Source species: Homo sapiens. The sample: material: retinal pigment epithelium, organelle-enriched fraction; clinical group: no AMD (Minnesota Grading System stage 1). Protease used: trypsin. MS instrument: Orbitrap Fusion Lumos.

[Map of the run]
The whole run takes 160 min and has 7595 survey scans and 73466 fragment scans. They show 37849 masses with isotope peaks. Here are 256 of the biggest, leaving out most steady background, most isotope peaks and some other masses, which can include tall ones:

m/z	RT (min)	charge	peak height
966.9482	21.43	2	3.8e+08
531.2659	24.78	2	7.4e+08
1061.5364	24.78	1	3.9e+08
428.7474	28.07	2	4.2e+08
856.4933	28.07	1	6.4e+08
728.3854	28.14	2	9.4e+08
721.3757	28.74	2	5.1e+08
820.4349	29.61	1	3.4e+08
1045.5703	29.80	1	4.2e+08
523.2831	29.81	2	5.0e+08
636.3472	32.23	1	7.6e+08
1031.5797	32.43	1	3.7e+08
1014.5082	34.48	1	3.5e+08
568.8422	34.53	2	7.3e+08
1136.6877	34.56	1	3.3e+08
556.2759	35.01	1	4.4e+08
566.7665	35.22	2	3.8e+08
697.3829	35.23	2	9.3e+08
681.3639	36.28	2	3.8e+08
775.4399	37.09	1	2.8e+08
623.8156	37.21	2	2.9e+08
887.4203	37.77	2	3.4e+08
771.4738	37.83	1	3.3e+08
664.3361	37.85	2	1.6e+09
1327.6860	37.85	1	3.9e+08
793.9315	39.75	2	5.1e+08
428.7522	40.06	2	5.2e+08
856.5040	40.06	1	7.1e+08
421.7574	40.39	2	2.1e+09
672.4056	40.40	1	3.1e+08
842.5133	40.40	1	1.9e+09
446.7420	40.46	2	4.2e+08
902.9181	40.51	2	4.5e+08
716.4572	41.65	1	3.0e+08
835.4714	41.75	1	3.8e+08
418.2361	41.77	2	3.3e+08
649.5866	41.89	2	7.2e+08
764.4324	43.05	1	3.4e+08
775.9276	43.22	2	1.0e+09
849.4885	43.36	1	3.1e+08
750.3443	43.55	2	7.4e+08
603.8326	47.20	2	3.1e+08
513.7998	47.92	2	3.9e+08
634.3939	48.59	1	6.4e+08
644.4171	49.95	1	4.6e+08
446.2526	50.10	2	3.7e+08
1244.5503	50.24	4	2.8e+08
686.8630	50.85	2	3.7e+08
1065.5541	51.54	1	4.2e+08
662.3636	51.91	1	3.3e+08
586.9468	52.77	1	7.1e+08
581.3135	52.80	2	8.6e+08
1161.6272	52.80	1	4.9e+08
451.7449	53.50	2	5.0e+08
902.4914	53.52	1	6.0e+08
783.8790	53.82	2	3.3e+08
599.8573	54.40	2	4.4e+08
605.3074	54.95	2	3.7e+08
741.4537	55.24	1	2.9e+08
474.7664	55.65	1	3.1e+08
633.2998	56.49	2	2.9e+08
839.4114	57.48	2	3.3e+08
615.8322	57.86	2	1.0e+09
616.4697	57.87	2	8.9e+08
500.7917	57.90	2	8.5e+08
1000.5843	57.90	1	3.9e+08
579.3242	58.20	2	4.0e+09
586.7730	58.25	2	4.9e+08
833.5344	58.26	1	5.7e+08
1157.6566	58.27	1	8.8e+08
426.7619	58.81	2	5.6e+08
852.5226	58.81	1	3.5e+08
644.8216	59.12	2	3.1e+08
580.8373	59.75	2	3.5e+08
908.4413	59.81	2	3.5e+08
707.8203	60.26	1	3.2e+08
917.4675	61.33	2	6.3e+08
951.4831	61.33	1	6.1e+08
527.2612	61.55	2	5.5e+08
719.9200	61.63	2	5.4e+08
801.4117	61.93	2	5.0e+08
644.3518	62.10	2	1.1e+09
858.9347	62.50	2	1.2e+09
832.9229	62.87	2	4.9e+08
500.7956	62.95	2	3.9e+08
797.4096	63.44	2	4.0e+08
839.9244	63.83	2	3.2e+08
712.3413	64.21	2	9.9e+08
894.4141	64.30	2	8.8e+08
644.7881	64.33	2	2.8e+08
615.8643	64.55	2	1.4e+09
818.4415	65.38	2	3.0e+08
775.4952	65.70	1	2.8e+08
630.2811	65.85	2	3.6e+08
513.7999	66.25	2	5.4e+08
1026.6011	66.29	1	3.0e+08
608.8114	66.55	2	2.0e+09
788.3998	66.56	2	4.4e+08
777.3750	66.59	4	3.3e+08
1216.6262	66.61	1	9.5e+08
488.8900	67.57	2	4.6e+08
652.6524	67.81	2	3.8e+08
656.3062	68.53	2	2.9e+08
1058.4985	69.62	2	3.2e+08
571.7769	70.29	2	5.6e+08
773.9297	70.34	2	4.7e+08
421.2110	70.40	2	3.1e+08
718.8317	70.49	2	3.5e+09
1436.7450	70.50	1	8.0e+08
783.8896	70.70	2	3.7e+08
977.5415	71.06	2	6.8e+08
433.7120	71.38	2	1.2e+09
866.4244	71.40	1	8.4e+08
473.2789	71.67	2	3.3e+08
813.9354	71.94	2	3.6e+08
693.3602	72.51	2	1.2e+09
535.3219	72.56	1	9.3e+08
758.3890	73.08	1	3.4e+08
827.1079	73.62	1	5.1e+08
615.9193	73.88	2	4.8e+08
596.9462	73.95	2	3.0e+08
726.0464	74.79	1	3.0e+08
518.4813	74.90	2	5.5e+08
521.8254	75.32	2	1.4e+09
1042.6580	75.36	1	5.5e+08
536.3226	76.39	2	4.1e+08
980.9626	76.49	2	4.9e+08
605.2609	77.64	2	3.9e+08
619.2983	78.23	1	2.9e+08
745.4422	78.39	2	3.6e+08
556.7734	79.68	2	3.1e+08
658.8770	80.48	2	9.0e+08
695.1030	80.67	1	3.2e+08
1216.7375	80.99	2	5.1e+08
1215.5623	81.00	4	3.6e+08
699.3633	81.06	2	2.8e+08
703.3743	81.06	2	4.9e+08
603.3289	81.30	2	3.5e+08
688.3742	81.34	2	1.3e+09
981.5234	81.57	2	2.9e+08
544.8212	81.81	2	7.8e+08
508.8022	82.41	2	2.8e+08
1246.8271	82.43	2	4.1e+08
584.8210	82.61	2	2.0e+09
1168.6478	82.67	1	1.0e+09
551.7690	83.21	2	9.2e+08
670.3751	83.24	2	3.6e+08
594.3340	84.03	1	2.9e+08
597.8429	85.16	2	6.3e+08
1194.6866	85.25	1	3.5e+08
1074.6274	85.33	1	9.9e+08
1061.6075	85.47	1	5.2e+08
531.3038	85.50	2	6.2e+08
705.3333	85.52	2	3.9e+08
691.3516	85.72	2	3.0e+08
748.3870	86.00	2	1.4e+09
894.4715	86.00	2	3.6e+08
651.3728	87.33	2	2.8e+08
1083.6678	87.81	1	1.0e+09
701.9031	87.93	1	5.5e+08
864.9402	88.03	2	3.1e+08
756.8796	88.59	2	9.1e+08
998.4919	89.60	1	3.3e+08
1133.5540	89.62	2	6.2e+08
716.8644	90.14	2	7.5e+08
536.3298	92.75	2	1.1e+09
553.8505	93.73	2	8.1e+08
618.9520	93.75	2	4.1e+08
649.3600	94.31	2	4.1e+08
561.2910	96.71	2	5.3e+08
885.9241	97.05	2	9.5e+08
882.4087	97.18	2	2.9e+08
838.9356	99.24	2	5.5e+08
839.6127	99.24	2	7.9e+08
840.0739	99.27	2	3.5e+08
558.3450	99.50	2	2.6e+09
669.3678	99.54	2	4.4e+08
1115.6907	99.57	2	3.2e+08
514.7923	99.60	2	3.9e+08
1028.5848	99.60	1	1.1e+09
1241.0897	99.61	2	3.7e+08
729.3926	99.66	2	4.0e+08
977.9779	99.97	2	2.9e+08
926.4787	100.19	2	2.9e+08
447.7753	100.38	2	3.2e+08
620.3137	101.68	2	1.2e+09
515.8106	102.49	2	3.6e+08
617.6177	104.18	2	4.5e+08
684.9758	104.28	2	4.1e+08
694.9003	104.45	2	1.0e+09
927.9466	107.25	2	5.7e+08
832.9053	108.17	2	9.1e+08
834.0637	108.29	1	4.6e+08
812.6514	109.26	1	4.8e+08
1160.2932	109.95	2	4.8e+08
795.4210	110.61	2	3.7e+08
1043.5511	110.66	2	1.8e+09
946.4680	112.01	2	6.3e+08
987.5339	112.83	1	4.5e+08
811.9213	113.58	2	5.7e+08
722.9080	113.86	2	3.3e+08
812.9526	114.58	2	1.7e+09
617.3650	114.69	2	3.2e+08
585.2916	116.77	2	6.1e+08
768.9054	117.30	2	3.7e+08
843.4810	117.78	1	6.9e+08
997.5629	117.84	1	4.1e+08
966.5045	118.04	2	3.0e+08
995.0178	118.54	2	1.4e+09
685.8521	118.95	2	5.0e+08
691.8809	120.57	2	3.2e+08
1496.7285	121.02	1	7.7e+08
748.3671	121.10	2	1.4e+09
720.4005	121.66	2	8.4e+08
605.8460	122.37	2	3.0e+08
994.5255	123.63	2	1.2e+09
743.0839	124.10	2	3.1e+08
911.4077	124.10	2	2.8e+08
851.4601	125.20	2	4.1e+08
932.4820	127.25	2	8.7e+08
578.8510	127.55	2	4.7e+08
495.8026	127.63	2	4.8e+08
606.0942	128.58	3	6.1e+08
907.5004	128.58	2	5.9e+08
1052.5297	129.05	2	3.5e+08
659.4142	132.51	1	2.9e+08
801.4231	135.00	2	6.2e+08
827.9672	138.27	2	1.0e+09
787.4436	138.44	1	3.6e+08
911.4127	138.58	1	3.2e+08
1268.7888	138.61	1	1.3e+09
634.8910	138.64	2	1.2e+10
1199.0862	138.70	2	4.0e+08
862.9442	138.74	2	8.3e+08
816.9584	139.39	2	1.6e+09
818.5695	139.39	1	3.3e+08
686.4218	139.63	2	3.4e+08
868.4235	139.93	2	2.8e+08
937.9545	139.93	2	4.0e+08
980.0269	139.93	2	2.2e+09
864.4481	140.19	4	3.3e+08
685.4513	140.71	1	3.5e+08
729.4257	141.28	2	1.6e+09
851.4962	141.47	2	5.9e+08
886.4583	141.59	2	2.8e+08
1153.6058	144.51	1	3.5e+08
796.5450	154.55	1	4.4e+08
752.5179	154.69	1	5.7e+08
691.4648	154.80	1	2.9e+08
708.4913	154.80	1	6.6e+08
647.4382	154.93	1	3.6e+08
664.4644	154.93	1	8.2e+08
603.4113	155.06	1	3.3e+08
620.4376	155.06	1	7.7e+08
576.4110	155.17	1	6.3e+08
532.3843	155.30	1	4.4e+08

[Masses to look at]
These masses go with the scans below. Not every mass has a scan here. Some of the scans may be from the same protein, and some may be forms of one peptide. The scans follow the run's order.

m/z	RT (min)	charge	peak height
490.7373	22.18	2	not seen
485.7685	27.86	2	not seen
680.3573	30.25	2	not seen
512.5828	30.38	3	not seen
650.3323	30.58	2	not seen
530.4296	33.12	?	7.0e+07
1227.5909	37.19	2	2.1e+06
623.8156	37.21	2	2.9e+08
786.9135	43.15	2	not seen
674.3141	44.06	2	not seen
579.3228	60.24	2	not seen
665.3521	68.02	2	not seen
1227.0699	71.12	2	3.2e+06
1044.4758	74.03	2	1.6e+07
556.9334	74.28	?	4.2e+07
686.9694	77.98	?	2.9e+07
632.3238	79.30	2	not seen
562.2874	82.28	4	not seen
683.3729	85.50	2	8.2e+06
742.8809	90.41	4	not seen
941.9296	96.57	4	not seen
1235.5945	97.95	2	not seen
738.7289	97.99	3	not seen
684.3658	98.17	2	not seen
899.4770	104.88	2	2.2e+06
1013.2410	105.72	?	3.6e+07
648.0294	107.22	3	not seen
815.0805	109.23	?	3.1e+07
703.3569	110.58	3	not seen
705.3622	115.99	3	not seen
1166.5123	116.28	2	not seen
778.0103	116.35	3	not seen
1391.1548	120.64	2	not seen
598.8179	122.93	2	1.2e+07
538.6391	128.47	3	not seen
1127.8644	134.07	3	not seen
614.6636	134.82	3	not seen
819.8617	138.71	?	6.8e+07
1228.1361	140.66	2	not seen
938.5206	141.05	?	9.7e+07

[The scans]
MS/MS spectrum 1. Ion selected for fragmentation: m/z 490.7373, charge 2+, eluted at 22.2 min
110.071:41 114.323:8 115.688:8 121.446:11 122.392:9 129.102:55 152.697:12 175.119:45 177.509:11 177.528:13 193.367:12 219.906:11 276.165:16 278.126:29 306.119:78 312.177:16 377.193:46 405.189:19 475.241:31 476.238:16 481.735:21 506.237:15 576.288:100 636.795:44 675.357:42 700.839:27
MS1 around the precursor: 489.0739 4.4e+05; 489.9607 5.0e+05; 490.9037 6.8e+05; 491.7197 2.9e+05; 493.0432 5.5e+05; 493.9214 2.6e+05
Annotated peaks: 175.119 [y1 +R], 312.177 [y2 +H], 475.241 [y3 +Y], 576.288 [y4 +T], 675.357 [y5 +V], 306.119 [b3 +[Glu->pyro-Glu]-EGH], 405.189 [b4 +V], 506.237 [b5 +T], 278.126 [a3], 377.193 [a4], 481.735 [p-H2O++], 110.071 [immonium H]
Proposed sequence: [Glu->pyro-Glu]-EGHVTYHR, probability 0.75 or something unlisted, probability 0.25

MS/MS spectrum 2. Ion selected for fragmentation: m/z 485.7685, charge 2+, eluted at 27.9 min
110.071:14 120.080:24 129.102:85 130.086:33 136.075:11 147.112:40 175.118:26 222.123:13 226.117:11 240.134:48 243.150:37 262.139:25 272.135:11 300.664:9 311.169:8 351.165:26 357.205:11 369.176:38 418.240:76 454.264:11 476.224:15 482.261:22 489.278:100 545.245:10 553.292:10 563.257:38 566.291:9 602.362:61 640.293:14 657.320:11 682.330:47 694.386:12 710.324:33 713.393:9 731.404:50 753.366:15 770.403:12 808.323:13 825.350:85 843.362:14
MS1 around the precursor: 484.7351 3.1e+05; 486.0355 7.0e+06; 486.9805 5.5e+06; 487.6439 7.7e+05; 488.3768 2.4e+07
Annotated peaks: 175.118 [y1 +R], 418.240 [y4 +GSV], 489.278 [y5 +A], 602.362 [y6 +L], 731.404 [y7 +E], 240.134 [b2 +[Gln->pyro-Glu]-QK], 369.176 [b3 +E], 482.261 [b4 +L], 553.292 [b5 +A], 713.393 [y7-H2O], 222.123 [b2-H2O], 351.165 [b3-H2O], 454.264 [a4]
Proposed sequence: [Gln->pyro-Glu]-QKELAGSVR, probability 0.99

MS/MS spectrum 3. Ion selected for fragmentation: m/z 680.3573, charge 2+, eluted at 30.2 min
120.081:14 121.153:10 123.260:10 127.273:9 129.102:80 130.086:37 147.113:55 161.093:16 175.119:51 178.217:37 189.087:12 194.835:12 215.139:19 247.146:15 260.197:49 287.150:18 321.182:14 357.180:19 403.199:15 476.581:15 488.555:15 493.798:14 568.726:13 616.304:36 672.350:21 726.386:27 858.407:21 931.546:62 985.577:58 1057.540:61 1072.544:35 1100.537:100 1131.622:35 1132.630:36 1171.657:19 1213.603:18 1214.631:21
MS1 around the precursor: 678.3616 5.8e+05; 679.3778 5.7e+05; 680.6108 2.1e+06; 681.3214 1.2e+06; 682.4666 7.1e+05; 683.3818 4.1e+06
Annotated peaks: 147.113 [y1 +K], 260.197 [y2 +L], 985.577 [y8], 189.087 [b2 +ST], 858.407 [b8], 1100.537 [b10 +IE], 1213.603 [b11 +L], 129.102 [y1-H2O], 130.086 [y1-NH3], 161.093 [a2]
Proposed sequence: STGEPTREIELK, probability 0.90

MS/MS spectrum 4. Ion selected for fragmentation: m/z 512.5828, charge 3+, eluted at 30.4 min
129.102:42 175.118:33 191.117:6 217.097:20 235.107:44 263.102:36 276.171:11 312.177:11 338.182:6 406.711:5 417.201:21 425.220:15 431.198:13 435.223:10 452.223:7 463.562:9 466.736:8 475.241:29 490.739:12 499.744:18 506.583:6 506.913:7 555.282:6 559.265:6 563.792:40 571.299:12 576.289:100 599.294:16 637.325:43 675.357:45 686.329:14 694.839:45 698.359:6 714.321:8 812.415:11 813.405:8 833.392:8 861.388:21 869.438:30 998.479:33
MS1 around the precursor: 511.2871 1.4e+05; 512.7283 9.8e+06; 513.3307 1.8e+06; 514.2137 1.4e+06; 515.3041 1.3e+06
Annotated peaks: 175.118 [y1 +R], 312.177 [y2 +H], 475.241 [y3 +Y], 576.289 [y4 +T], 675.357 [y5 +V], 338.182 [y5++], 812.415 [y6 +H], 406.711 [y6++], 869.438 [y7 +G], 435.223 [y7++], 998.479 [y8 +E], 499.744 [y8++], 563.792 [y9++ +K], 637.325 [y10++ +F], 425.220 [y10+++], 694.839 [y11++ +D], 463.562 [y11+++], 263.102 [b2 +FD], 861.388 [b7], 431.198 [b7++], 559.265 [y4-NH3], 490.739 [y8-H2O++], 555.282 [y9-NH3++], 686.329 [y11-NH3++], 235.107 [a2], 833.392 [a7], 506.583 [p-H2O+++], 506.913 [p-NH3+++], 276.171 [internal FK], 452.223 [internal KEGH]
Proposed sequence: FDFKEGHVTYHR, probability 0.99

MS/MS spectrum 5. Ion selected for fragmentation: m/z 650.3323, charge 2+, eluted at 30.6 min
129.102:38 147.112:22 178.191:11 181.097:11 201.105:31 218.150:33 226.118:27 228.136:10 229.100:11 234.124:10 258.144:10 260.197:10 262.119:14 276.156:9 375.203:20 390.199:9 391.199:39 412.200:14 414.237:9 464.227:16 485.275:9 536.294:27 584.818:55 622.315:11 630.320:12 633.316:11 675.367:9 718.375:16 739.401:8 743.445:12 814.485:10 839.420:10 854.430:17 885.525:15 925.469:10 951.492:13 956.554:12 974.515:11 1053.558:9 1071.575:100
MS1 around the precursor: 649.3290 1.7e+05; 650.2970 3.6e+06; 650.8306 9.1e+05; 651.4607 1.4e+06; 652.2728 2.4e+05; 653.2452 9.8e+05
Annotated peaks: 147.112 [y1 +K], 218.150 [y2 +A], 675.367 [y6], 974.515 [y9 +GEI], 1071.575 [y10 +P], 536.294 [y10++], 584.818 [y11++ +P], 229.100 [b2 +MP], 129.102 [y1-H2O], 1053.558 [y10-H2O], 201.105 [a2]
Proposed sequence: MPPGEIKVDDAK, probability 0.99

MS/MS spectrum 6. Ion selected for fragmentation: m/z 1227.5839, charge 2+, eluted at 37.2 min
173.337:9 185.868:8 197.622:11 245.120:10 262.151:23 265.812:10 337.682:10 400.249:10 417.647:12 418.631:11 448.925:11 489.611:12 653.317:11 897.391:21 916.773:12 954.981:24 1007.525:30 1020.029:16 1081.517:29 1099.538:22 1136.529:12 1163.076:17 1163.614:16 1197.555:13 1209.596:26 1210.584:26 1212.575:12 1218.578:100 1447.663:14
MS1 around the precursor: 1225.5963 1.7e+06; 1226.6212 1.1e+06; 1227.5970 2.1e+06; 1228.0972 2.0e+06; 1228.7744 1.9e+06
Annotated peaks: 262.151 [y2 +SR], 1007.525 [y9], 1163.614 [y10 +R], 954.981 [y18++], 1163.076 [y22++], 1447.663 [b14], 245.120 [y2-NH3], 1218.578 [p-H2O++]
Proposed sequence: EASEEAFSGSAQPRPPSVVHESR, probability 0.60 or something unlisted, probability 0.40

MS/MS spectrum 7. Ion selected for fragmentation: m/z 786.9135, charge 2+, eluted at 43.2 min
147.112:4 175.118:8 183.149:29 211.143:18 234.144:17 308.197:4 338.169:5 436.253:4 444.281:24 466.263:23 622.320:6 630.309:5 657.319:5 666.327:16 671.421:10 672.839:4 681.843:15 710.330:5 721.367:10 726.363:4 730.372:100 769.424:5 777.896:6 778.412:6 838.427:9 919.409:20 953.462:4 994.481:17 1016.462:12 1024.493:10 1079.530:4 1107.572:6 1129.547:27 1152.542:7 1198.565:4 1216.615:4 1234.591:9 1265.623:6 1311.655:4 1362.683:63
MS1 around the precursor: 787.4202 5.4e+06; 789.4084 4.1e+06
Annotated peaks: 147.112 [y1 +K], 234.144 [y2 +S], 444.281 [y4 +PI], 710.330 [y6 +ED[Cation:Na]], 838.427 [y7 +K], 953.462 [y8 +D], 1024.493 [y9 +A], 1152.542 [y10 +Q], 1265.623 [y11 +L], 1362.683 [y12 +P], 681.843 [y12++], 730.372 [y13++ +P], 211.143 [b2 +IP], 308.197 [b3 +P], 1129.547 [b10], 672.839 [y12-H2O++], 721.367 [y13-H2O++], 183.149 [a2], 436.253 [internal PPLQ], 622.320 [internal PPLQAD]
Proposed sequence: IPPLQADKEDPISK and a sodium ion in place of a proton (+21.982 Da), position not fixed by the fragments, probability 0.90

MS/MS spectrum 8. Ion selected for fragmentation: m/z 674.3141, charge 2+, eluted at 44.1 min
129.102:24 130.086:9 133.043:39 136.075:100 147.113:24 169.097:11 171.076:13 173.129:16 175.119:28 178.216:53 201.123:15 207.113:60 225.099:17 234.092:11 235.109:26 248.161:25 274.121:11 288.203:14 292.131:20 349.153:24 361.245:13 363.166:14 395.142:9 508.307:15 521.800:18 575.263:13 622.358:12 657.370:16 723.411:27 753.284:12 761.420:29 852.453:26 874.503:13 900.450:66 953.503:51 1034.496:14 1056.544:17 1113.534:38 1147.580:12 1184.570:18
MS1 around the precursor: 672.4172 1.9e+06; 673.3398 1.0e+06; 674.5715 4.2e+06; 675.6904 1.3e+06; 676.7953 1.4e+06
Annotated peaks: 147.113 [y1 +K], 248.161 [y2 +T], 361.245 [y3 +I], 508.307 [y4 +F], 622.358 [y5 +N], 723.411 [y6 +T], 852.453 [y7 +E], 953.503 [y8 +T], 1113.534 [y9 +C[Carbamidomethyl]], 1184.570 [y10 +A], 235.109 [b2 +YA], 395.142 [b3 +C[Carbamidomethyl]], 129.102 [y1-H2O], 130.086 [y1-NH3], 207.113 [a2], 363.166 [internal TNF], 133.043 [immonium C(cam)], 136.075 [immonium Y]
Proposed sequence: YAC[Carbamidomethyl]TETNFITK, probability 0.99

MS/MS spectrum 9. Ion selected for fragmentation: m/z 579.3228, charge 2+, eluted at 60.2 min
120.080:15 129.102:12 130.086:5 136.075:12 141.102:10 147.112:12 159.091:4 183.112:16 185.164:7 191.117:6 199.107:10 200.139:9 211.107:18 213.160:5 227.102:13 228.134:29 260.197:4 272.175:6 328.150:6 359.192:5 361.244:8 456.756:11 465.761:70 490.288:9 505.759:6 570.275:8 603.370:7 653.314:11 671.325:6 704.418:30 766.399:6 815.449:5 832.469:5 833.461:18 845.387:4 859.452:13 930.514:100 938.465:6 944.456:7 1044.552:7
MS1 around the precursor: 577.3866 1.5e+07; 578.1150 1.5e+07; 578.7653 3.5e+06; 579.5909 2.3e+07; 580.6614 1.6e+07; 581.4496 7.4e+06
Annotated peaks: 147.112 [y1 +K], 260.197 [y2 +I], 361.244 [y3 +T], 490.288 [y4 +E], 603.370 [y5 +L], 704.418 [y6 +T], 833.461 [y7 +E], 930.514 [y8 +P], 465.761 [y8++], 1044.552 [y9 +N], 228.134 [b2 +IN], 129.102 [y1-H2O], 130.086 [y1-NH3], 815.449 [y7-H2O], 456.756 [y8-H2O++], 211.107 [b2-NH3], 200.139 [a2], 199.107 [internal PE-CO], 227.102 [internal PE], 328.150 [internal PET], 570.275 [internal PETLE], 671.325 [internal PETLET]
Proposed sequence: INPETLETIK, probability 0.99

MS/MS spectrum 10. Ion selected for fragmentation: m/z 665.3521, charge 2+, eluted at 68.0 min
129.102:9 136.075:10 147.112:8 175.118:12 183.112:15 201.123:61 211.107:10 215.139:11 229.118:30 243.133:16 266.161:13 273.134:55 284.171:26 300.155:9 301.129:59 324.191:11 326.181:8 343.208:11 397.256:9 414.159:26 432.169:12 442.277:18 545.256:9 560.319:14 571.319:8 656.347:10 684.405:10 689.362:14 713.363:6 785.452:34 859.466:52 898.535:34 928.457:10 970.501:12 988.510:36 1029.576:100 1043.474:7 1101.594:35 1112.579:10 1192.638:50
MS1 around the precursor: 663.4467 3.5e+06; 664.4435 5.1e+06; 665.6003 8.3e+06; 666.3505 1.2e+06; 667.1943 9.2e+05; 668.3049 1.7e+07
Annotated peaks: 175.118 [y1 +R], 343.208 [y3 +PA], 442.277 [y4 +V], 571.319 [y5 +E], 684.405 [y6 +L], 785.452 [y7 +T], 898.535 [y8 +I], 1029.576 [y9 +M], 1192.638 [y10 +Y], 301.129 [b2 +HY], 432.169 [b3 +M], 545.256 [b4 +I], 326.181 [y3-NH3], 414.159 [b3-H2O], 273.134 [a2], 656.347 [p-H2O++], 201.123 [internal EV-CO], 211.107 [internal EV-H2O], 215.139 [internal IT], 229.118 [internal EV], 243.133 [internal LE], 136.075 [immonium Y]
Proposed sequence: HYMITLEVPAR, probability 0.99

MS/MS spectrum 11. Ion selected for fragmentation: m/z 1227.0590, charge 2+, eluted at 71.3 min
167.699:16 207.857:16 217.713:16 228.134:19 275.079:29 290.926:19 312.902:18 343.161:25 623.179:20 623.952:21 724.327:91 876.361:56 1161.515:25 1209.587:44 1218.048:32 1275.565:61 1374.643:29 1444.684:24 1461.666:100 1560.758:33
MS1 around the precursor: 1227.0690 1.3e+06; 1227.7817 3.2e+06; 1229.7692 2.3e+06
Annotated peaks: 724.327 [y6], 1161.515 [y11], 1275.565 [y12 +N], 1374.643 [y13 +V], 1461.666 [y14 +S], 1560.758 [y15 +V], 228.134 [b2 +QV], 343.161 [b3 +D], 876.361 [b7-NH3], 1218.048 [p-H2O++], 275.079 [internal C[Carbamidomethyl]N]
Proposed sequence: QVDLC[Carbamidomethyl]NYVSVNGATAHPHIEND, probability 0.90

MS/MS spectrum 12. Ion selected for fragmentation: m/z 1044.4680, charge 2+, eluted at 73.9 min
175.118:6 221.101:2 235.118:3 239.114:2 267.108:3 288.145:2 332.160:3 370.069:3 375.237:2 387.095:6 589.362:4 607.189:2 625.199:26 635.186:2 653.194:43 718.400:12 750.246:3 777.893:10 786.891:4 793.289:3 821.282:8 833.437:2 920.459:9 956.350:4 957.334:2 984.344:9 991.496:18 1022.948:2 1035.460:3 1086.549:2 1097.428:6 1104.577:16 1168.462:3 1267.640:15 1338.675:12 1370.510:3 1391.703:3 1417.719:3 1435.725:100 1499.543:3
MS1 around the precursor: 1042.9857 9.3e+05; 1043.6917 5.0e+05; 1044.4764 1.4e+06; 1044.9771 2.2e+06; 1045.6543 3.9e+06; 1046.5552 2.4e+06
Annotated peaks: 175.118 [y1 +R], 375.237 [y3 +TV], 589.362 [y5 +IT], 718.400 [y6 +E], 833.437 [y7 +D], 920.459 [y8 +S], 991.496 [y9 +A], 1104.577 [y10 +L], 1267.640 [y11 +Y], 1338.675 [y12 +A], 1435.725 [y13 +P], 786.891 [y14++ +H], 387.095 [b3 +C[Carbamidomethyl]N[Ammonia-loss]E], 653.194 [b5 +EH], 750.246 [b6 +P], 821.282 [b7 +A], 984.344 [b8 +Y], 1097.428 [b9 +L], 1168.462 [b10 +A], 1370.510 [b12 +SD], 1499.543 [b13 +E], 1417.719 [y13-H2O], 777.893 [y14-H2O++], 370.069 [b3-NH3], 635.186 [b5-H2O], 625.199 [a5], 793.289 [a7], 956.350 [a8], 1035.460 [p-H2O++], 235.118 [internal HP], 239.114 [internal EH-CO], 267.108 [internal EH], 332.160 [internal PAY]
Proposed sequence: C[Carbamidomethyl]N[Ammonia-loss]EEHPAYLASDEITTVR, probability 0.75 or something unlisted, probability 0.25

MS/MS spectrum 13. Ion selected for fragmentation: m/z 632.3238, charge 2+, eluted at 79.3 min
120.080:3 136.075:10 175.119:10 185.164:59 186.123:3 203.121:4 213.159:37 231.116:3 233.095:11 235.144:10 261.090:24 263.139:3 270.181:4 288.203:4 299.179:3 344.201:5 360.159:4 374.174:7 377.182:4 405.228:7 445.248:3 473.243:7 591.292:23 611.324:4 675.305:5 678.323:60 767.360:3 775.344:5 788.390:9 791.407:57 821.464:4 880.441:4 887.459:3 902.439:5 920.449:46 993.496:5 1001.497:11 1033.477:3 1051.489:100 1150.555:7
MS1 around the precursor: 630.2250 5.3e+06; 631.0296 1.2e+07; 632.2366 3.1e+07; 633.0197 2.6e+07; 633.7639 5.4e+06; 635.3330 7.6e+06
Annotated peaks: 175.119 [y1 +R], 405.228 [y3 +MV], 591.292 [y5 +GE], 678.323 [y6 +S], 791.407 [y7 +L], 920.449 [y8 +E], 1051.489 [y9 +M], 1150.555 [y10 +V], 213.159 [b2 +LV], 344.201 [b3 +M], 473.243 [b4 +E], 902.439 [y8-H2O], 1033.477 [y9-H2O], 185.164 [a2], 445.248 [a4], 203.121 [internal VM-CO], 231.116 [internal VM], 233.095 [internal ME-CO], 261.090 [internal ME], 360.159 [internal VME], 374.174 [internal MEL]
Proposed sequence: LVMELSGEMVR, probability 0.99

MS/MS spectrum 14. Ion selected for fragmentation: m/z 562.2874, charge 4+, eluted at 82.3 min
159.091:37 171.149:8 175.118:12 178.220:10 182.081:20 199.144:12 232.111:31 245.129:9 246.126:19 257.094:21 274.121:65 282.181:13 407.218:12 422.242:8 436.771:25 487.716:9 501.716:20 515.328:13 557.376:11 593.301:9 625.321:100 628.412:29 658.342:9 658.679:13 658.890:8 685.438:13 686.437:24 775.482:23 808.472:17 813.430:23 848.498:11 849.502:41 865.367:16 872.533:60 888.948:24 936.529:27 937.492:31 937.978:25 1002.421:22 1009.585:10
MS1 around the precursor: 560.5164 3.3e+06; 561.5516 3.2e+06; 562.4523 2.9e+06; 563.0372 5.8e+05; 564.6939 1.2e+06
Annotated peaks: 175.118 [y1 +R], 515.328 [y4 +VQI], 628.412 [y5 +I], 775.482 [y6 +F], 872.533 [y7 +P], 436.771 [y7++], 1009.585 [y8 +H], 888.948 [y15++], 625.321 [y16+++ +P], 658.342 [y17+++ +V], 274.121 [b2 +LC[Carbamidomethyl]], 246.126 [a2], 245.129 [internal PF], 658.679 [y17+++ 13C]
Proposed sequence: LC[Carbamidomethyl]VPGDQC[Carbamidomethyl]HGLHPFIVQIR, probability 0.99

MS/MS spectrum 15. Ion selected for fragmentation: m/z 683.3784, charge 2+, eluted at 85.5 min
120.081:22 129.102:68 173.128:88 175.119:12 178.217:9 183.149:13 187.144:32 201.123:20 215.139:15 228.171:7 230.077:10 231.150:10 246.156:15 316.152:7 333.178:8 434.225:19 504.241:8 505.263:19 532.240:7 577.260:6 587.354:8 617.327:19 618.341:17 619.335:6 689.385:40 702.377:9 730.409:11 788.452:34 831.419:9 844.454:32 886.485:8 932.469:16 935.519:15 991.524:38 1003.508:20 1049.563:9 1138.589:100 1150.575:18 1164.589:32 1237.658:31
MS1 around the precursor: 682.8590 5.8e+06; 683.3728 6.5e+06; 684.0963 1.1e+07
Annotated peaks: 175.119 [y1 +R], 246.156 [y2 +A], 504.241 [y4 +EE], 617.327 [y5 +L], 730.409 [y6 +I], 844.454 [y7 +N], 991.524 [y8 +F], 1138.589 [y9 +F], 1237.658 [y10 +V], 619.335 [y10++], 228.171 [b2 +KV], 618.341 [b5-H2O], 120.081 [immonium F]
Proposed sequence: KVFFNILEEAR, probability 0.99

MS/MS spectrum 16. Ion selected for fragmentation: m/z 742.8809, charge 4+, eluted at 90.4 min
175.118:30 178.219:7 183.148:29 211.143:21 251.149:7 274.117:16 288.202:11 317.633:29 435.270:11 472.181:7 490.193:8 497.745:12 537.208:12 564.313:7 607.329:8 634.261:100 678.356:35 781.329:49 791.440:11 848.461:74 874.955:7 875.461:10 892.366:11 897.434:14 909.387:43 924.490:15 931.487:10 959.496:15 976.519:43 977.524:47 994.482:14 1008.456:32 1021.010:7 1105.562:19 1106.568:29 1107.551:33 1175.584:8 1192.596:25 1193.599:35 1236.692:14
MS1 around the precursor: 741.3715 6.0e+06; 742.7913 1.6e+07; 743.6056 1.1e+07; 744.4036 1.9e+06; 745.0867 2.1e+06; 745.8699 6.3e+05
Annotated peaks: 175.118 [y1 +R], 537.208 [y4 +C[Carbamidomethyl]SD], 634.261 [y5 +P], 317.633 [y5++], 781.329 [y6 +F], 909.387 [y7 +Q], 1008.456 [y8 +V], 211.143 [b2 +IP], 874.955 [b16++], 931.487 [b17++ +I], 892.366 [y7-NH3], 183.148 [a2], 875.461 [b16++ 13C]
Proposed sequence: IPPLQADKEDPISKSEIVVQFPC[Carbamidomethyl]SDR, probability 0.90
Probably mixed in: GSFSEQGINEFLR, charge 2, m/z 742.36; its peaks: 288.202 [y2], 435.270 [y3], 564.313 [y4], 678.356 [y5], 791.440 [y6], 848.461 [y7], 976.519 [y8], 1105.562 [y9], 1192.596 [y10]

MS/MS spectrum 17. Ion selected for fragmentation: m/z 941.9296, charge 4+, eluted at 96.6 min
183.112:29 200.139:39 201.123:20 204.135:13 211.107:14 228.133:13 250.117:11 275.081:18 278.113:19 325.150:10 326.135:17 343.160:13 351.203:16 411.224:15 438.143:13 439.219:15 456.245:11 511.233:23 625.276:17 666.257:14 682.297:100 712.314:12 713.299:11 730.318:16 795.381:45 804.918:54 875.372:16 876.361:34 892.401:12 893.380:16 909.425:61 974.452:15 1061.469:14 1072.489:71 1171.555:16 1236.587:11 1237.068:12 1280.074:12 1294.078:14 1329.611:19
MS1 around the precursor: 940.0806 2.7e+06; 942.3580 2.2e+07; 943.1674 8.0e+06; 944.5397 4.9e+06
Annotated peaks: 204.135 [y2 +GK], 351.203 [y3 +F], 511.233 [y4 +C[Carbamidomethyl]], 625.276 [y5 +N], 682.297 [y6 +G], 795.381 [y7 +I], 909.425 [y8 +N], 1072.489 [y9 +Y], 1171.555 [y10 +V], 1294.078 [y24++], 228.133 [b2 +QV], 343.160 [b3 +D], 456.245 [b4 +L], 730.318 [b6 +C[Carbamidomethyl]N], 893.380 [b7 +Y], 892.401 [y8-NH3], 211.107 [b2-NH3], 325.150 [b3-H2O], 326.135 [b3-NH3], 439.219 [b4-NH3], 712.314 [b6-H2O], 875.372 [b7-H2O], 876.361 [b7-NH3], 1061.469 [b9-H2O], 200.139 [a2], 183.112 [internal TV-H2O], 201.123 [internal TV], 250.117 [internal NY-CO], 275.081 [internal C[Carbamidomethyl]N], 278.113 [internal NY], 438.143 [internal C[Carbamidomethyl]NY]
Proposed sequence: QVDLC[Carbamidomethyl]NYVSVN[Deamidated]GATAHPHIENDGTVYNIGNC[Carbamidomethyl]FGK, probability 0.60 or QVDLC[Carbamidomethyl]NYVSVNGATAHPHIEN[Deamidated]DGTVYNIGNC[Carbamidomethyl]FGK, probability 0.15 or something unlisted, probability 0.25
These differ only in where the modification sits.

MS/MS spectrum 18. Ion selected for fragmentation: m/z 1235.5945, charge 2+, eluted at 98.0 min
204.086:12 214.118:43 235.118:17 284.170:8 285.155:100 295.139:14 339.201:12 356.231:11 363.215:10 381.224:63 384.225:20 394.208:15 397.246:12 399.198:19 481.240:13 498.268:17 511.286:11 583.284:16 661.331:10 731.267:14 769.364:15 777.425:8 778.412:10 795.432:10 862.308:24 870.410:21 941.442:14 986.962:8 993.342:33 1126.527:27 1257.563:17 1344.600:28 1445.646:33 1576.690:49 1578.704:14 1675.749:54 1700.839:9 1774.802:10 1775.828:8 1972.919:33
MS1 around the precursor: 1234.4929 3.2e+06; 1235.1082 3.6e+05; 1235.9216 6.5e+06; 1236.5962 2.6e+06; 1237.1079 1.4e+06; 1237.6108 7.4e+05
Annotated peaks: 284.170 [y2 +HK], 381.224 [y3 +P], 583.284 [y5 +SD], 769.364 [y6 +W], 870.410 [y7 +T], 941.442 [y8 +A], 1126.527 [y10 +GQ], 1257.563 [y11 +M], 1344.600 [y12 +S], 1445.646 [y13 +T], 1576.690 [y14 +M], 1675.749 [y15 +V], 1774.802 [y16 +V], 1972.919 [y18 +PT], 986.962 [y18++], 214.118 [b2 +VN], 285.155 [b3 +A], 384.225 [b4 +V], 498.268 [b5 +N], 795.432 [b8 +PTV], 363.215 [y3-H2O], 481.240 [b5-NH3], 777.425 [b8-H2O], 778.412 [b8-NH3], 356.231 [a4], 235.118 [internal PH], 397.246 [internal PTVV], 399.198 [internal NAVN]
Proposed sequence: VNAVNPTVVMTSMGQATWSDPHK, probability 0.99

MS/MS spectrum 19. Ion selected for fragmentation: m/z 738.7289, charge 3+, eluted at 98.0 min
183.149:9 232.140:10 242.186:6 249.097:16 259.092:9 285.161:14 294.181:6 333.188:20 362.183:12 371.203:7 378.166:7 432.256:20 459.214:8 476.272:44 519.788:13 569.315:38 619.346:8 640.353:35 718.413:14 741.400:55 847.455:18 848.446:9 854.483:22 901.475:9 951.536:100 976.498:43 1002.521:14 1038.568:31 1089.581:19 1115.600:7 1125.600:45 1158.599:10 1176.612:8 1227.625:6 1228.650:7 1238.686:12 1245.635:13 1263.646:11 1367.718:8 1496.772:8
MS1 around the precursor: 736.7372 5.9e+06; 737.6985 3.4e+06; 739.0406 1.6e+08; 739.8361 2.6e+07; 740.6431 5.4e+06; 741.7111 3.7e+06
Annotated peaks: 232.140 [y2 +GR], 333.188 [y3 +T], 432.256 [y4 +V], 569.315 [y5 +H], 285.161 [y5++], 640.353 [y6 +A], 741.400 [y7 +T], 371.203 [y7++], 854.483 [y8 +L], 951.536 [y9 +P], 476.272 [y9++], 1038.568 [y10 +S], 519.788 [y10++], 1125.600 [y11 +S], 1238.686 [y12 +L], 1367.718 [y13 +E], 1496.772 [y14 +E], 242.186 [b2 +KL], 619.346 [b5 +FET], 718.413 [b6 +V], 847.455 [b7 +E], 976.498 [b8 +E], 1089.581 [b9 +L], 1176.612 [b10 +S], 1263.646 [b11 +S], 1158.599 [b10-H2O], 1245.635 [b11-H2O], 259.092 [internal EE], 378.166 [internal FET]
Proposed sequence: KLFETVEELSSPLTAHVTGR, probability 0.99

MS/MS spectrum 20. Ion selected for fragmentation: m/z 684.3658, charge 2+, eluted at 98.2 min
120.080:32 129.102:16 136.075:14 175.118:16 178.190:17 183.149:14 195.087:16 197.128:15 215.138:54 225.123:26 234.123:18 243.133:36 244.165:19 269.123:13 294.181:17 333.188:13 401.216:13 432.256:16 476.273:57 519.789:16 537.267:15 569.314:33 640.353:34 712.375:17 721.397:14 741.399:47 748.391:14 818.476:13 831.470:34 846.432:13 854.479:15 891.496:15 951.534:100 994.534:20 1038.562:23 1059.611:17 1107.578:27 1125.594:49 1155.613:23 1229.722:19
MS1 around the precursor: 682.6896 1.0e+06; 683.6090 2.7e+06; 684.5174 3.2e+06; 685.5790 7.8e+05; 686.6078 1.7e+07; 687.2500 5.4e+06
Relative to scan 19, the neutral mass is about 846.45 Da lighter. Recurring here: that scan's y6, y7, y8, y9, y9++, y10, y10++ and y11. Shifted by that mass: that scan's b9 to 243.133 (b2 here).
Annotated peaks: 175.118 [y1 +R], 333.188 [y3 +TG], 432.256 [y4 +V], 569.314 [y5 +H], 640.353 [y6 +A], 741.399 [y7 +T], 854.479 [y8 +L], 951.534 [y9 +P], 476.273 [y9++], 1038.562 [y10 +S], 519.789 [y10++], 1125.594 [y11 +S], 243.133 [b2 +EL], 1107.578 [y11-H2O], 225.123 [b2-H2O], 215.138 [a2]
Proposed sequence: ELSSPLTAHVTGR, probability 0.99

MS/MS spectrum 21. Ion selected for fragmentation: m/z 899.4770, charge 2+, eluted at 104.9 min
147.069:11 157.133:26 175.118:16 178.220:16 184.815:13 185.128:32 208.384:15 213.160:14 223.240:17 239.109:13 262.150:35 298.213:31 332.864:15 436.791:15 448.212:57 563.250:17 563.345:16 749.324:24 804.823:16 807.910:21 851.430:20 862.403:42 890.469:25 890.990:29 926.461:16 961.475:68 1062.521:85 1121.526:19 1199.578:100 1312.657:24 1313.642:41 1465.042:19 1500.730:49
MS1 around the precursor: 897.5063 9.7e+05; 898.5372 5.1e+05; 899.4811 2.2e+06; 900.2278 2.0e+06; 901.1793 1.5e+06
Annotated peaks: 175.118 [y1 +R], 262.150 [y2 +S], 448.212 [y4 +GE], 563.250 [y5 +D], 749.324 [y6 +W], 862.403 [y7 +L], 961.475 [y8 +V], 1062.521 [y9 +T], 1199.578 [y10 +H], 1312.657 [y11 +L], 1500.730 [y13 +ST], 185.128 [b2 +AL], 298.213 [b3 +L], 157.133 [a2], 890.469 [p-H2O++], 213.160 [internal VL]
Proposed sequence: ALLSTLHTVLWDGESR, probability 0.99

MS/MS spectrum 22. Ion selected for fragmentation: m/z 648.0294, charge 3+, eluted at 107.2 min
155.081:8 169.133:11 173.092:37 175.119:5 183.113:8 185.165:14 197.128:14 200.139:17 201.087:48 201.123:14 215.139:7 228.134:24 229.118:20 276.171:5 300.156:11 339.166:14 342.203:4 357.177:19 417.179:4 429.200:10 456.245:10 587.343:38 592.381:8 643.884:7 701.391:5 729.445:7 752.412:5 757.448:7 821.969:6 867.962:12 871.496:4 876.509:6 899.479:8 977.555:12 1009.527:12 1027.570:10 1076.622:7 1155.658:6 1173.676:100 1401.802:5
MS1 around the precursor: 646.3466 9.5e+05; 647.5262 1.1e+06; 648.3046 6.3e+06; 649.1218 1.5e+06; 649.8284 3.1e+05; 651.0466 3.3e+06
Annotated peaks: 592.381 [y5], 729.445 [y6 +H], 876.509 [y7 +F], 977.555 [y8 +T], 1076.622 [y9 +V], 1173.676 [y10 +P], 587.343 [y10++], 643.884 [y11++ +I], 757.448 [y13++ +IN], 821.969 [y14++ +E], 871.496 [y15++ +V], 201.087 [b2 +AE], 300.156 [b3 +V], 429.200 [b4 +E], 1155.658 [y10-H2O], 173.092 [a2], 169.133 [internal PV-CO], 183.113 [internal VT-H2O], 197.128 [internal PV], 200.139 [internal IN-CO], 201.123 [internal VT], 228.134 [internal IN], 229.118 [internal EV], 276.171 [internal FK], 339.166 [internal EIN-H2O], 342.203 [internal VEI], 357.177 [internal EIN], 456.245 [internal VEIN]
Proposed sequence: AEVEINIPVTFHGLFKK, probability 0.99

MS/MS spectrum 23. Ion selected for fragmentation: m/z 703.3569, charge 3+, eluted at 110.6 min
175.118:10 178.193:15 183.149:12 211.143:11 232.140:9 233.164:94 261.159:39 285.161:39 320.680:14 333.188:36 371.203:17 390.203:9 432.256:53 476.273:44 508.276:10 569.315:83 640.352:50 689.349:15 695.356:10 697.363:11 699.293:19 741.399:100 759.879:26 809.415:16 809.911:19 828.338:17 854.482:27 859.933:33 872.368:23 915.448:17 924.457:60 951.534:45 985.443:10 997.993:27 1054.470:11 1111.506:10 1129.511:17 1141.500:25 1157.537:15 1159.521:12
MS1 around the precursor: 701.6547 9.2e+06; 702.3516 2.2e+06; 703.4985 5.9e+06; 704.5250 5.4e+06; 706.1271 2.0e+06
Compared with scan 19, this peptide measures about 106.12 Da lighter. Shared peaks include scan 19's y5, y5++, y6, y7, y7++, y8, y9 and y9++. Moved by the same mass: that scan's b11 to 1157.537 (b10 here).
Annotated peaks: 175.118 [y1 +R], 232.140 [y2 +G], 333.188 [y3 +T], 432.256 [y4 +V], 569.315 [y5 +H], 285.161 [y5++], 640.352 [y6 +A], 320.680 [y6++], 741.399 [y7 +T], 371.203 [y7++], 854.482 [y8 +L], 951.534 [y9 +P], 476.273 [y9++], 695.356 [y13++], 759.879 [y14++ +E], 809.415 [y15++ +V], 859.933 [y16++ +T], 924.457 [y17++ +E], 997.993 [y18++ +F], 261.159 [b2 +LF], 390.203 [b3 +E], 1157.537 [b10], 915.448 [y17-H2O++], 233.164 [a2], 183.149 [internal PL-CO], 211.143 [internal PL], 809.911 [y15++ 13C]
Proposed sequence: LFETVEELSSPLTAHVTGR and a sodium ion in place of a proton (+21.982 Da), position not fixed by the fragments, probability 0.90

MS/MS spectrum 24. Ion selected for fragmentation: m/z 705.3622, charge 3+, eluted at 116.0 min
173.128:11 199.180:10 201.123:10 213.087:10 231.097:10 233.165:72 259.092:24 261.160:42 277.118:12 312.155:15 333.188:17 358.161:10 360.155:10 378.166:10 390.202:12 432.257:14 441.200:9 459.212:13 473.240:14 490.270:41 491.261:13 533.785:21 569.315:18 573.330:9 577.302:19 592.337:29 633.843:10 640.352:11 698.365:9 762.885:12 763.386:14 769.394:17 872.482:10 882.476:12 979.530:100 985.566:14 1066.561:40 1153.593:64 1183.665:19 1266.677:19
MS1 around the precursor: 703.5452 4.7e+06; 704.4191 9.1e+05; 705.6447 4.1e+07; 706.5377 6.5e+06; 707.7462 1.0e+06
Compared with scan 23, this peptide measures about 6.02 Da heavier. Shared peaks include scan 23's b2, b3, y3, y4, y5 and y6. Moved by the same mass, divided by the ion's charge: that scan's y13++ to 698.365, y14++ to 762.885.
Annotated peaks: 333.188 [y3 +TGR], 432.257 [y4 +V], 569.315 [y5 +H], 640.352 [y6 +A], 769.394 [y7 +T[Formyl]], 882.476 [y8 +L], 979.530 [y9 +P], 490.270 [y9++], 1066.561 [y10 +S], 533.785 [y10++], 1153.593 [y11 +S], 577.302 [y11++], 1266.677 [y12 +L], 633.843 [y12++], 698.365 [y13++ +E], 762.885 [y14++ +E], 261.160 [b2 +LF], 390.202 [b3 +E], 473.240 [b4-H2O], 233.165 [a2], 173.128 [internal TV-CO], 201.123 [internal TV], 213.087 [internal ET-H2O], 231.097 [internal ET], 259.092 [internal EE], 277.118 [internal FE], 358.161 [internal VEE], 360.155 [internal FET-H2O], 378.166 [internal FET], 763.386 [y14++ 13C]
Proposed sequence: LFETVEELSSPLT[Formyl]AHVTGR, probability 0.90

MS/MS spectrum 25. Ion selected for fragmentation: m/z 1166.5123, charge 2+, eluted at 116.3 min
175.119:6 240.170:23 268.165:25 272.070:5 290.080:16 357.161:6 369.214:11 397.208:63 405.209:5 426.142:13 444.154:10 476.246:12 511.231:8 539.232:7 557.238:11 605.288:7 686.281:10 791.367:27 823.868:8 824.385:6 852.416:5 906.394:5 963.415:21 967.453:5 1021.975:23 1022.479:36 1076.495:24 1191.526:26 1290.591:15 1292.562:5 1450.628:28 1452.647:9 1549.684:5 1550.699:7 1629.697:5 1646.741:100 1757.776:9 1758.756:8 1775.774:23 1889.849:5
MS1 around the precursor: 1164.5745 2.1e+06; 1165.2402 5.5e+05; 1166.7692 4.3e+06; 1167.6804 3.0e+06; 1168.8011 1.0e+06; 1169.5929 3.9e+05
Annotated peaks: 175.119 [y1 +R], 405.209 [y3 +TE], 476.246 [y4 +A], 605.288 [y5 +E], 791.367 [y6 +W], 906.394 [y7 +D], 963.415 [y8 +G], 1076.495 [y9 +L], 1191.526 [y10 +D], 1290.591 [y11 +V], 1450.628 [y12 +C[Carbamidomethyl]], 1549.684 [y13 +V], 1646.741 [y14 +P], 1775.774 [y15 +E], 1021.975 [y18++ +PGI], 290.080 [b2 +EC[Carbamidomethyl]], 444.154 [b4 +PG], 557.238 [b5 +I], 686.281 [b6 +E], 1757.776 [y15-H2O], 1758.756 [y15-NH3], 272.070 [b2-H2O], 426.142 [b4-H2O], 539.232 [b5-H2O], 268.165 [internal PGI], 357.161 [internal PVC[Carbamidomethyl]], 397.208 [internal PGIE], 1022.479 [y18++ 13C], 1550.699 [y13 13C]
Proposed sequence: EC[Carbamidomethyl]PGIEPVC[Carbamidomethyl]VDLGDWEATER, probability 0.99

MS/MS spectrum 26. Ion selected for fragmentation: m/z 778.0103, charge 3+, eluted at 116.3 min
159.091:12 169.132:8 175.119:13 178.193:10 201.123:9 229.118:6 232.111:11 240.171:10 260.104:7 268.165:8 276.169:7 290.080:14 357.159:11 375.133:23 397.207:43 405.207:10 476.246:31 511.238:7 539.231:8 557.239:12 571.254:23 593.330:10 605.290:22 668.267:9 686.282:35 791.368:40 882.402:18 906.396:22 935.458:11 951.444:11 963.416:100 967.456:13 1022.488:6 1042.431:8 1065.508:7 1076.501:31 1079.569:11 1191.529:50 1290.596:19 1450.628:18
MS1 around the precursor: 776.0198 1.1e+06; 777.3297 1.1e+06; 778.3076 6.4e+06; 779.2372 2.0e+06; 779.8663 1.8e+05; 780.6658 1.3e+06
The same neutral mass as scan 25, at another charge and at about the same time. Shared peaks include scan 25's y5, y6, y7, y8, y9, y10, y11 and y12.
Annotated peaks: 175.119 [y1 +R], 405.207 [y3 +TE], 476.246 [y4 +A], 605.290 [y5 +E], 791.368 [y6 +W], 906.396 [y7 +D], 963.416 [y8 +G], 1076.501 [y9 +L], 1191.529 [y10 +D], 1290.596 [y11 +V], 1450.628 [y12 +C[Carbamidomethyl]], 290.080 [b2 +EC[Carbamidomethyl]], 557.239 [b5 +PGI], 686.282 [b6 +E], 882.402 [b8 +PV], 1042.431 [b9 +C[Carbamidomethyl]], 539.231 [b5-H2O], 668.267 [b6-H2O], 201.123 [internal DL-CO], 229.118 [internal DL], 232.111 [internal VC[Carbamidomethyl]-CO], 260.104 [internal VC[Carbamidomethyl]], 268.165 [internal PGI], 357.159 [internal PVC[Carbamidomethyl]], 375.133 [internal C[Carbamidomethyl]VD], 397.207 [internal PGIE], 571.254 [internal PVC[Carbamidomethyl]VD], 593.330 [internal PGIEPV], 159.091 [immonium W]
Proposed sequence: EC[Carbamidomethyl]PGIEPVC[Carbamidomethyl]VDLGDWEATER, probability 0.99

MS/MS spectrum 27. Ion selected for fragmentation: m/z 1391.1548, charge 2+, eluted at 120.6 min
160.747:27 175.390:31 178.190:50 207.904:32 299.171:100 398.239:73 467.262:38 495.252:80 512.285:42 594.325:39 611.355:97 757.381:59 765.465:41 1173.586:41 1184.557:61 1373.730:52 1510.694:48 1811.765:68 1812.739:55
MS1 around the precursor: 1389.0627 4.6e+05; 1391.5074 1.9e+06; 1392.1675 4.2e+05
Annotated peaks: 1184.557 [y10], 1510.694 [y12 +YY], 1811.765 [y15 +GED], 299.171 [b3 +NAL], 398.239 [b4 +V], 512.285 [b5 +N], 611.355 [b6 +V], 495.252 [b5-NH3], 594.325 [b6-NH3], 757.381 [b7-NH3]
Proposed sequence: NALVNVYPVGEDYYAC[Carbamidomethyl]TETNFITK, probability 0.90

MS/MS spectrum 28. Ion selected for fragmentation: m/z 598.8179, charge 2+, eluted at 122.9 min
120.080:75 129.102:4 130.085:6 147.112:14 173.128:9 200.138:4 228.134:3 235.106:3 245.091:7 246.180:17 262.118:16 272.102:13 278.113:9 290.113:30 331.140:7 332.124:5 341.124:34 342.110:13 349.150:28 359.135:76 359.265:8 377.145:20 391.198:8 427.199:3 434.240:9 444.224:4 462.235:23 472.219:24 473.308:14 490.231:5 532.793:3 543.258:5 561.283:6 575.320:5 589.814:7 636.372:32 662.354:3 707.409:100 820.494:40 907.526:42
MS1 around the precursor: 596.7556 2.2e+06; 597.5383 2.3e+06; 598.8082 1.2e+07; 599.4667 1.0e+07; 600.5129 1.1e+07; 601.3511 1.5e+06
Annotated peaks: 147.112 [y1 +K], 246.180 [y2 +V], 359.265 [y3 +I], 473.308 [y4 +N], 636.372 [y5 +Y], 707.409 [y6 +A], 820.494 [y7 +I], 907.526 [y8 +S], 290.113 [b2 +[Formyl]-NF], 377.145 [b3 +S], 490.231 [b4 +I], 129.102 [y1-H2O], 130.085 [y1-NH3], 272.102 [b2-H2O], 359.135 [b3-H2O], 472.219 [b4-H2O], 543.258 [b5-H2O], 262.118 [a2], 349.150 [a3], 462.235 [a4], 589.814 [p-H2O++], 200.138 [internal NI-CO], 228.134 [internal NI], 235.106 [internal FS], 278.113 [internal YN], 391.198 [internal YNI], 120.080 [immonium F]
Proposed sequence: [Formyl]-NFSIAYNIVK, probability 0.90

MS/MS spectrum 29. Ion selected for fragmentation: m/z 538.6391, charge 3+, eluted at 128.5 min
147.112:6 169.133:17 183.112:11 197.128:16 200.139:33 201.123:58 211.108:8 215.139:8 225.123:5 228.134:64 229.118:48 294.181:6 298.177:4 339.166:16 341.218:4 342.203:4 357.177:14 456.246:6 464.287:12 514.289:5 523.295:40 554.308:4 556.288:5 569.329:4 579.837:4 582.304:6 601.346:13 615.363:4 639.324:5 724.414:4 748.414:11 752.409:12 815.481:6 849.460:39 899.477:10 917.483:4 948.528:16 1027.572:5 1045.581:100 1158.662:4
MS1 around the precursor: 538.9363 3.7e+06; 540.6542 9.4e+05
Annotated peaks: 147.112 [y1 +K], 294.181 [y2 +F], 464.287 [y4 +GL], 601.346 [y5 +H], 748.414 [y6 +F], 849.460 [y7 +T], 948.528 [y8 +V], 1045.581 [y9 +P], 523.295 [y9++], 1158.662 [y10 +I], 579.837 [y10++], 229.118 [b2 +VE], 342.203 [b3 +I], 456.246 [b4 +N], 569.329 [b5 +I], 1027.572 [y9-H2O], 514.289 [y9-H2O++], 211.108 [b2-H2O], 201.123 [a2], 169.133 [internal PV-CO], 197.128 [internal PV], 200.139 [internal IN-CO], 228.134 [internal IN], 298.177 [internal PVT], 339.166 [internal EIN-H2O], 341.218 [internal INI], 357.177 [internal EIN], 582.304 [internal PVTFH], 639.324 [internal PVTFHG]
Proposed sequence: VEINIPVTFHGLFK, probability 0.99

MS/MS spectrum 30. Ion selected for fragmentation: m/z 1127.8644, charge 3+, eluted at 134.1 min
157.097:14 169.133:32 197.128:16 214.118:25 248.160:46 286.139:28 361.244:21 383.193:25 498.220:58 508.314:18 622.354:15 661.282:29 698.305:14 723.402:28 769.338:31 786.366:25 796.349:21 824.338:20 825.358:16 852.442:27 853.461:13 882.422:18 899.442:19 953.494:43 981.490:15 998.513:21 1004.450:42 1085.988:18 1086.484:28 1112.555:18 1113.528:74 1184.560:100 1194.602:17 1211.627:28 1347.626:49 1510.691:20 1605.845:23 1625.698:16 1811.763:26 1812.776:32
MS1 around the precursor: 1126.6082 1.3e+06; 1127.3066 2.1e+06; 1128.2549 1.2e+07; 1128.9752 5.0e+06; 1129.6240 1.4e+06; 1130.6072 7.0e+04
Against scan 27, the neutral mass is about 600.28 Da heavier. Shared peaks include that scan's y10, y12 and y15. Moved by the same mass: scan 27's b3 to 899.442 (b9 here), b4 to 998.513 (b10 here), b5 to 1112.555 (b11 here), b6 to 1211.627 (b12 here).
Annotated peaks: 248.160 [y2 +TK], 361.244 [y3 +I], 508.314 [y4 +F], 622.354 [y5 +N], 723.402 [y6 +T], 852.442 [y7 +E], 953.494 [y8 +T], 1113.528 [y9 +C[Carbamidomethyl]], 1184.560 [y10 +A], 1347.626 [y11 +Y], 1510.691 [y12 +Y], 1625.698 [y13 +D], 1811.763 [y15 +GE], 1004.450 [y17++ +PV], 1085.988 [y18++ +Y], 157.097 [b2 +GV], 286.139 [b3 +E], 786.366 [b8], 899.442 [b9 +L], 998.513 [b10 +V], 1112.555 [b11 +N], 1211.627 [b12 +V], 698.305 [b7-NH3], 769.338 [b8-NH3], 882.422 [b9-NH3], 981.490 [b10-NH3], 1194.602 [b12-NH3], 169.133 [internal PV-CO], 197.128 [internal PV], 214.118 [internal VN], 383.193 [internal PVGE], 498.220 [internal PVGED], 661.282 [internal PVGEDY], 1086.484 [y18++ 13C], 1812.776 [y15 13C]
Proposed sequence: GVEVTDNALVNVYPVGEDYYAC[Carbamidomethyl]TETNFITK, probability 0.99

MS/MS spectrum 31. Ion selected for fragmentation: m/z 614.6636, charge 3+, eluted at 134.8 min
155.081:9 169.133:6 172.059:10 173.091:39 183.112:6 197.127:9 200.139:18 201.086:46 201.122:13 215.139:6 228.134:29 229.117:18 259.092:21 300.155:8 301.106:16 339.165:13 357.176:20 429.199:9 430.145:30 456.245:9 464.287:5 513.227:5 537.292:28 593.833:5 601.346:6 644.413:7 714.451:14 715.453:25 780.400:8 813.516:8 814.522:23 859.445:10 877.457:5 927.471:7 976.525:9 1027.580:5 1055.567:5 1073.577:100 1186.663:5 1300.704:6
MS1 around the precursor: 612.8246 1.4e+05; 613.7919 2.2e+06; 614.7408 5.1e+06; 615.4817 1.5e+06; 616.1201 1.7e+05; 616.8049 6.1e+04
Relative to scan 22, this peptide measures about 100.10 Da lighter. Recurring here: scan 22's b2, b3 and b4. Moved by the same mass, divided by the ion's charge: scan 22's y8 to 877.457 (y7 here), y9 to 976.525 (y8 here), y10 to 1073.577 (y9 here), y10++ to 537.292 (y9++ here), y11++ to 593.833 (y10++ here).
Annotated peaks: 464.287 [y4], 601.346 [y5 +H], 877.457 [y7 +T[Formyl]F], 976.525 [y8 +V], 1073.577 [y9 +P], 537.292 [y9++], 1186.663 [y10 +I], 593.833 [y10++], 1300.704 [y11 +N], 201.086 [b2 +AE], 300.155 [b3 +V], 429.199 [b4 +E], 859.445 [y7-H2O], 1055.567 [y9-H2O], 173.091 [a2], 169.133 [internal PV-CO], 197.127 [internal PV], 200.139 [internal IN-CO], 201.122 [internal EV-CO], 228.134 [internal IN], 229.117 [internal EV], 339.165 [internal EIN-H2O], 357.176 [internal EIN], 456.245 [internal VEIN]
Proposed sequence: AEVEINIPVT[Formyl]FHGLFK, probability 0.90

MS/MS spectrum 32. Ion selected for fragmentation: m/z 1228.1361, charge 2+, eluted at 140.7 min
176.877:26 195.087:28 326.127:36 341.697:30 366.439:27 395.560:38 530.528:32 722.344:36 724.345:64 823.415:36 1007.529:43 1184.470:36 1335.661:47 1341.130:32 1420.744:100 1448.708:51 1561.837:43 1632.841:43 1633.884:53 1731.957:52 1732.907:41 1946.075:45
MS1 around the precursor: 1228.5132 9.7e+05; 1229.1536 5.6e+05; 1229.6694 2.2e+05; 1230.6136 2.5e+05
Annotated peaks: 722.344 [y6], 1335.661 [y12], 1561.837 [y14 +II], 1632.841 [y15 +A], 1731.957 [y16 +V], 195.087 [b2 +GH], 326.127 [b3 +M], 724.345 [b7], 823.415 [b8 +V], 1007.529 [b10 +AI]
Proposed sequence: GHMLADVVAIIGTQDIVFGEVDR, probability 0.90

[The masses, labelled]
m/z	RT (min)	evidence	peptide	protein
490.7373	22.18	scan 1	[Glu->pyro-Glu]-EGHVTYHR (uncertain)	RPE65, if the peptide is right
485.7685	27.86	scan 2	[Gln->pyro-Glu]-QKELAGSVR	TEX2
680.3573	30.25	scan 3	STGEPTREIELK	TEX2
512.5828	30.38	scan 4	FDFKEGHVTYHR	RPE65
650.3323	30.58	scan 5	MPPGEIKVDDAK	NDUFS2
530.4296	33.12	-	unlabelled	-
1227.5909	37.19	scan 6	EASEEAFSGSAQPRPPSVVHESR (uncertain)	OGDHL, if the peptide is right
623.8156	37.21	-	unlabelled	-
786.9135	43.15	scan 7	IPPLQADKEDPISK, carrying a sodium ion in place of a proton (+21.982 Da) at an undetermined site	RPE65
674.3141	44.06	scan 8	YAC[Carbamidomethyl]TETNFITK	RPE65
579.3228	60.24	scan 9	INPETLETIK	RPE65
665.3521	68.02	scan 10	HYMITLEVPAR	BCS1L
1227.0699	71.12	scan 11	QVDLC[Carbamidomethyl]NYVSVNGATAHPHIEND	RPE65
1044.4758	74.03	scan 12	C[Carbamidomethyl]N[Ammonia-loss]EEHPAYLASDEITTVR (uncertain)	OPA1, if the peptide is right
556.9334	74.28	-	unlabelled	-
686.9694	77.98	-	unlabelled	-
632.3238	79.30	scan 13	LVMELSGEMVR	NDUFS2
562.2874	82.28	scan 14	LC[Carbamidomethyl]VPGDQC[Carbamidomethyl]HGLHPFIVQIR	ACOX3
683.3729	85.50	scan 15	KVFFNILEEAR	BCS1L
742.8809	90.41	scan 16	IPPLQADKEDPISKSEIVVQFPC[Carbamidomethyl]SDR	RPE65
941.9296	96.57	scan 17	QVDLC[Carbamidomethyl]NYVSVN[Deamidated]GATAHPHIENDGTVYNIGNC[Carbamidomethyl]FGK (uncertain)	RPE65, if the peptide is right
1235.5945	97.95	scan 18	VNAVNPTVVMTSMGQATWSDPHK	DCXR
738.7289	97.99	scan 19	KLFETVEELSSPLTAHVTGR	RPE65
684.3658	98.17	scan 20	ELSSPLTAHVTGR	RPE65
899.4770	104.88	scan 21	ALLSTLHTVLWDGESR	GAK
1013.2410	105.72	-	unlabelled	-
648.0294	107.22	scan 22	AEVEINIPVTFHGLFKK	RPE65
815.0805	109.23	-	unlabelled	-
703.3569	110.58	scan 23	LFETVEELSSPLTAHVTGR and a sodium ion in place of a proton (+21.982 Da), position not fixed by the fragments	RPE65
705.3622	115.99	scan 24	LFETVEELSSPLT[Formyl]AHVTGR	RPE65
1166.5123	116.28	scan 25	EC[Carbamidomethyl]PGIEPVC[Carbamidomethyl]VDLGDWEATER	DCXR
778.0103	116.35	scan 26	EC[Carbamidomethyl]PGIEPVC[Carbamidomethyl]VDLGDWEATER	DCXR
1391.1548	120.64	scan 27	NALVNVYPVGEDYYAC[Carbamidomethyl]TETNFITK	RPE65
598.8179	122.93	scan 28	[Formyl]-NFSIAYNIVK	RPE65
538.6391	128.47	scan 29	VEINIPVTFHGLFK	RPE65
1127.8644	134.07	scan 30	GVEVTDNALVNVYPVGEDYYAC[Carbamidomethyl]TETNFITK	RPE65
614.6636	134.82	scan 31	AEVEINIPVT[Formyl]FHGLFK	RPE65
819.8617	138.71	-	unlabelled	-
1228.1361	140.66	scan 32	GHMLADVVAIIGTQDIVFGEVDR	NDUFS2
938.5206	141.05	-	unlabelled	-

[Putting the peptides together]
- Scans 2 and 3: 2 peptides of Testis-expressed protein 2 (TEX2, Q8IWB9). These scans cover residues 372-383 and 761-769 of its 1127 residues.
- Scans 4, 7, 8, 9, 11, 16, 19, 20, 22, 23, 24, 27, 28, 29, 30 and 31: 15 peptides of Retinoid isomerohydrolase (RPE65, Q16518). These scans cover residues 14-33, 70-81, 125-186, 199-234 and 516-532 of its 533 residues. Scans 1 and 17 may belong here too.
- Scans 5, 13 and 32: 3 peptides of NADH dehydrogenase [ubiquinone] iron-sulfur protein 2, mitochondrial (NDUFS2, O75306). These scans cover residues 97-107, 351-362 and 441-463 of its 463 residues.
- Scans 10 and 15: 2 peptides of Mitochondrial chaperone BCS1 (BCS1L, Q9Y276). These scans cover residues 46-56 and 145-155 of its 419 residues.
- Scans 18, 25 and 26: 2 peptides of L-xylulose reductase (DCXR, Q7Z4W1). These scans cover residues 50-69 and 174-196 of its 244 residues.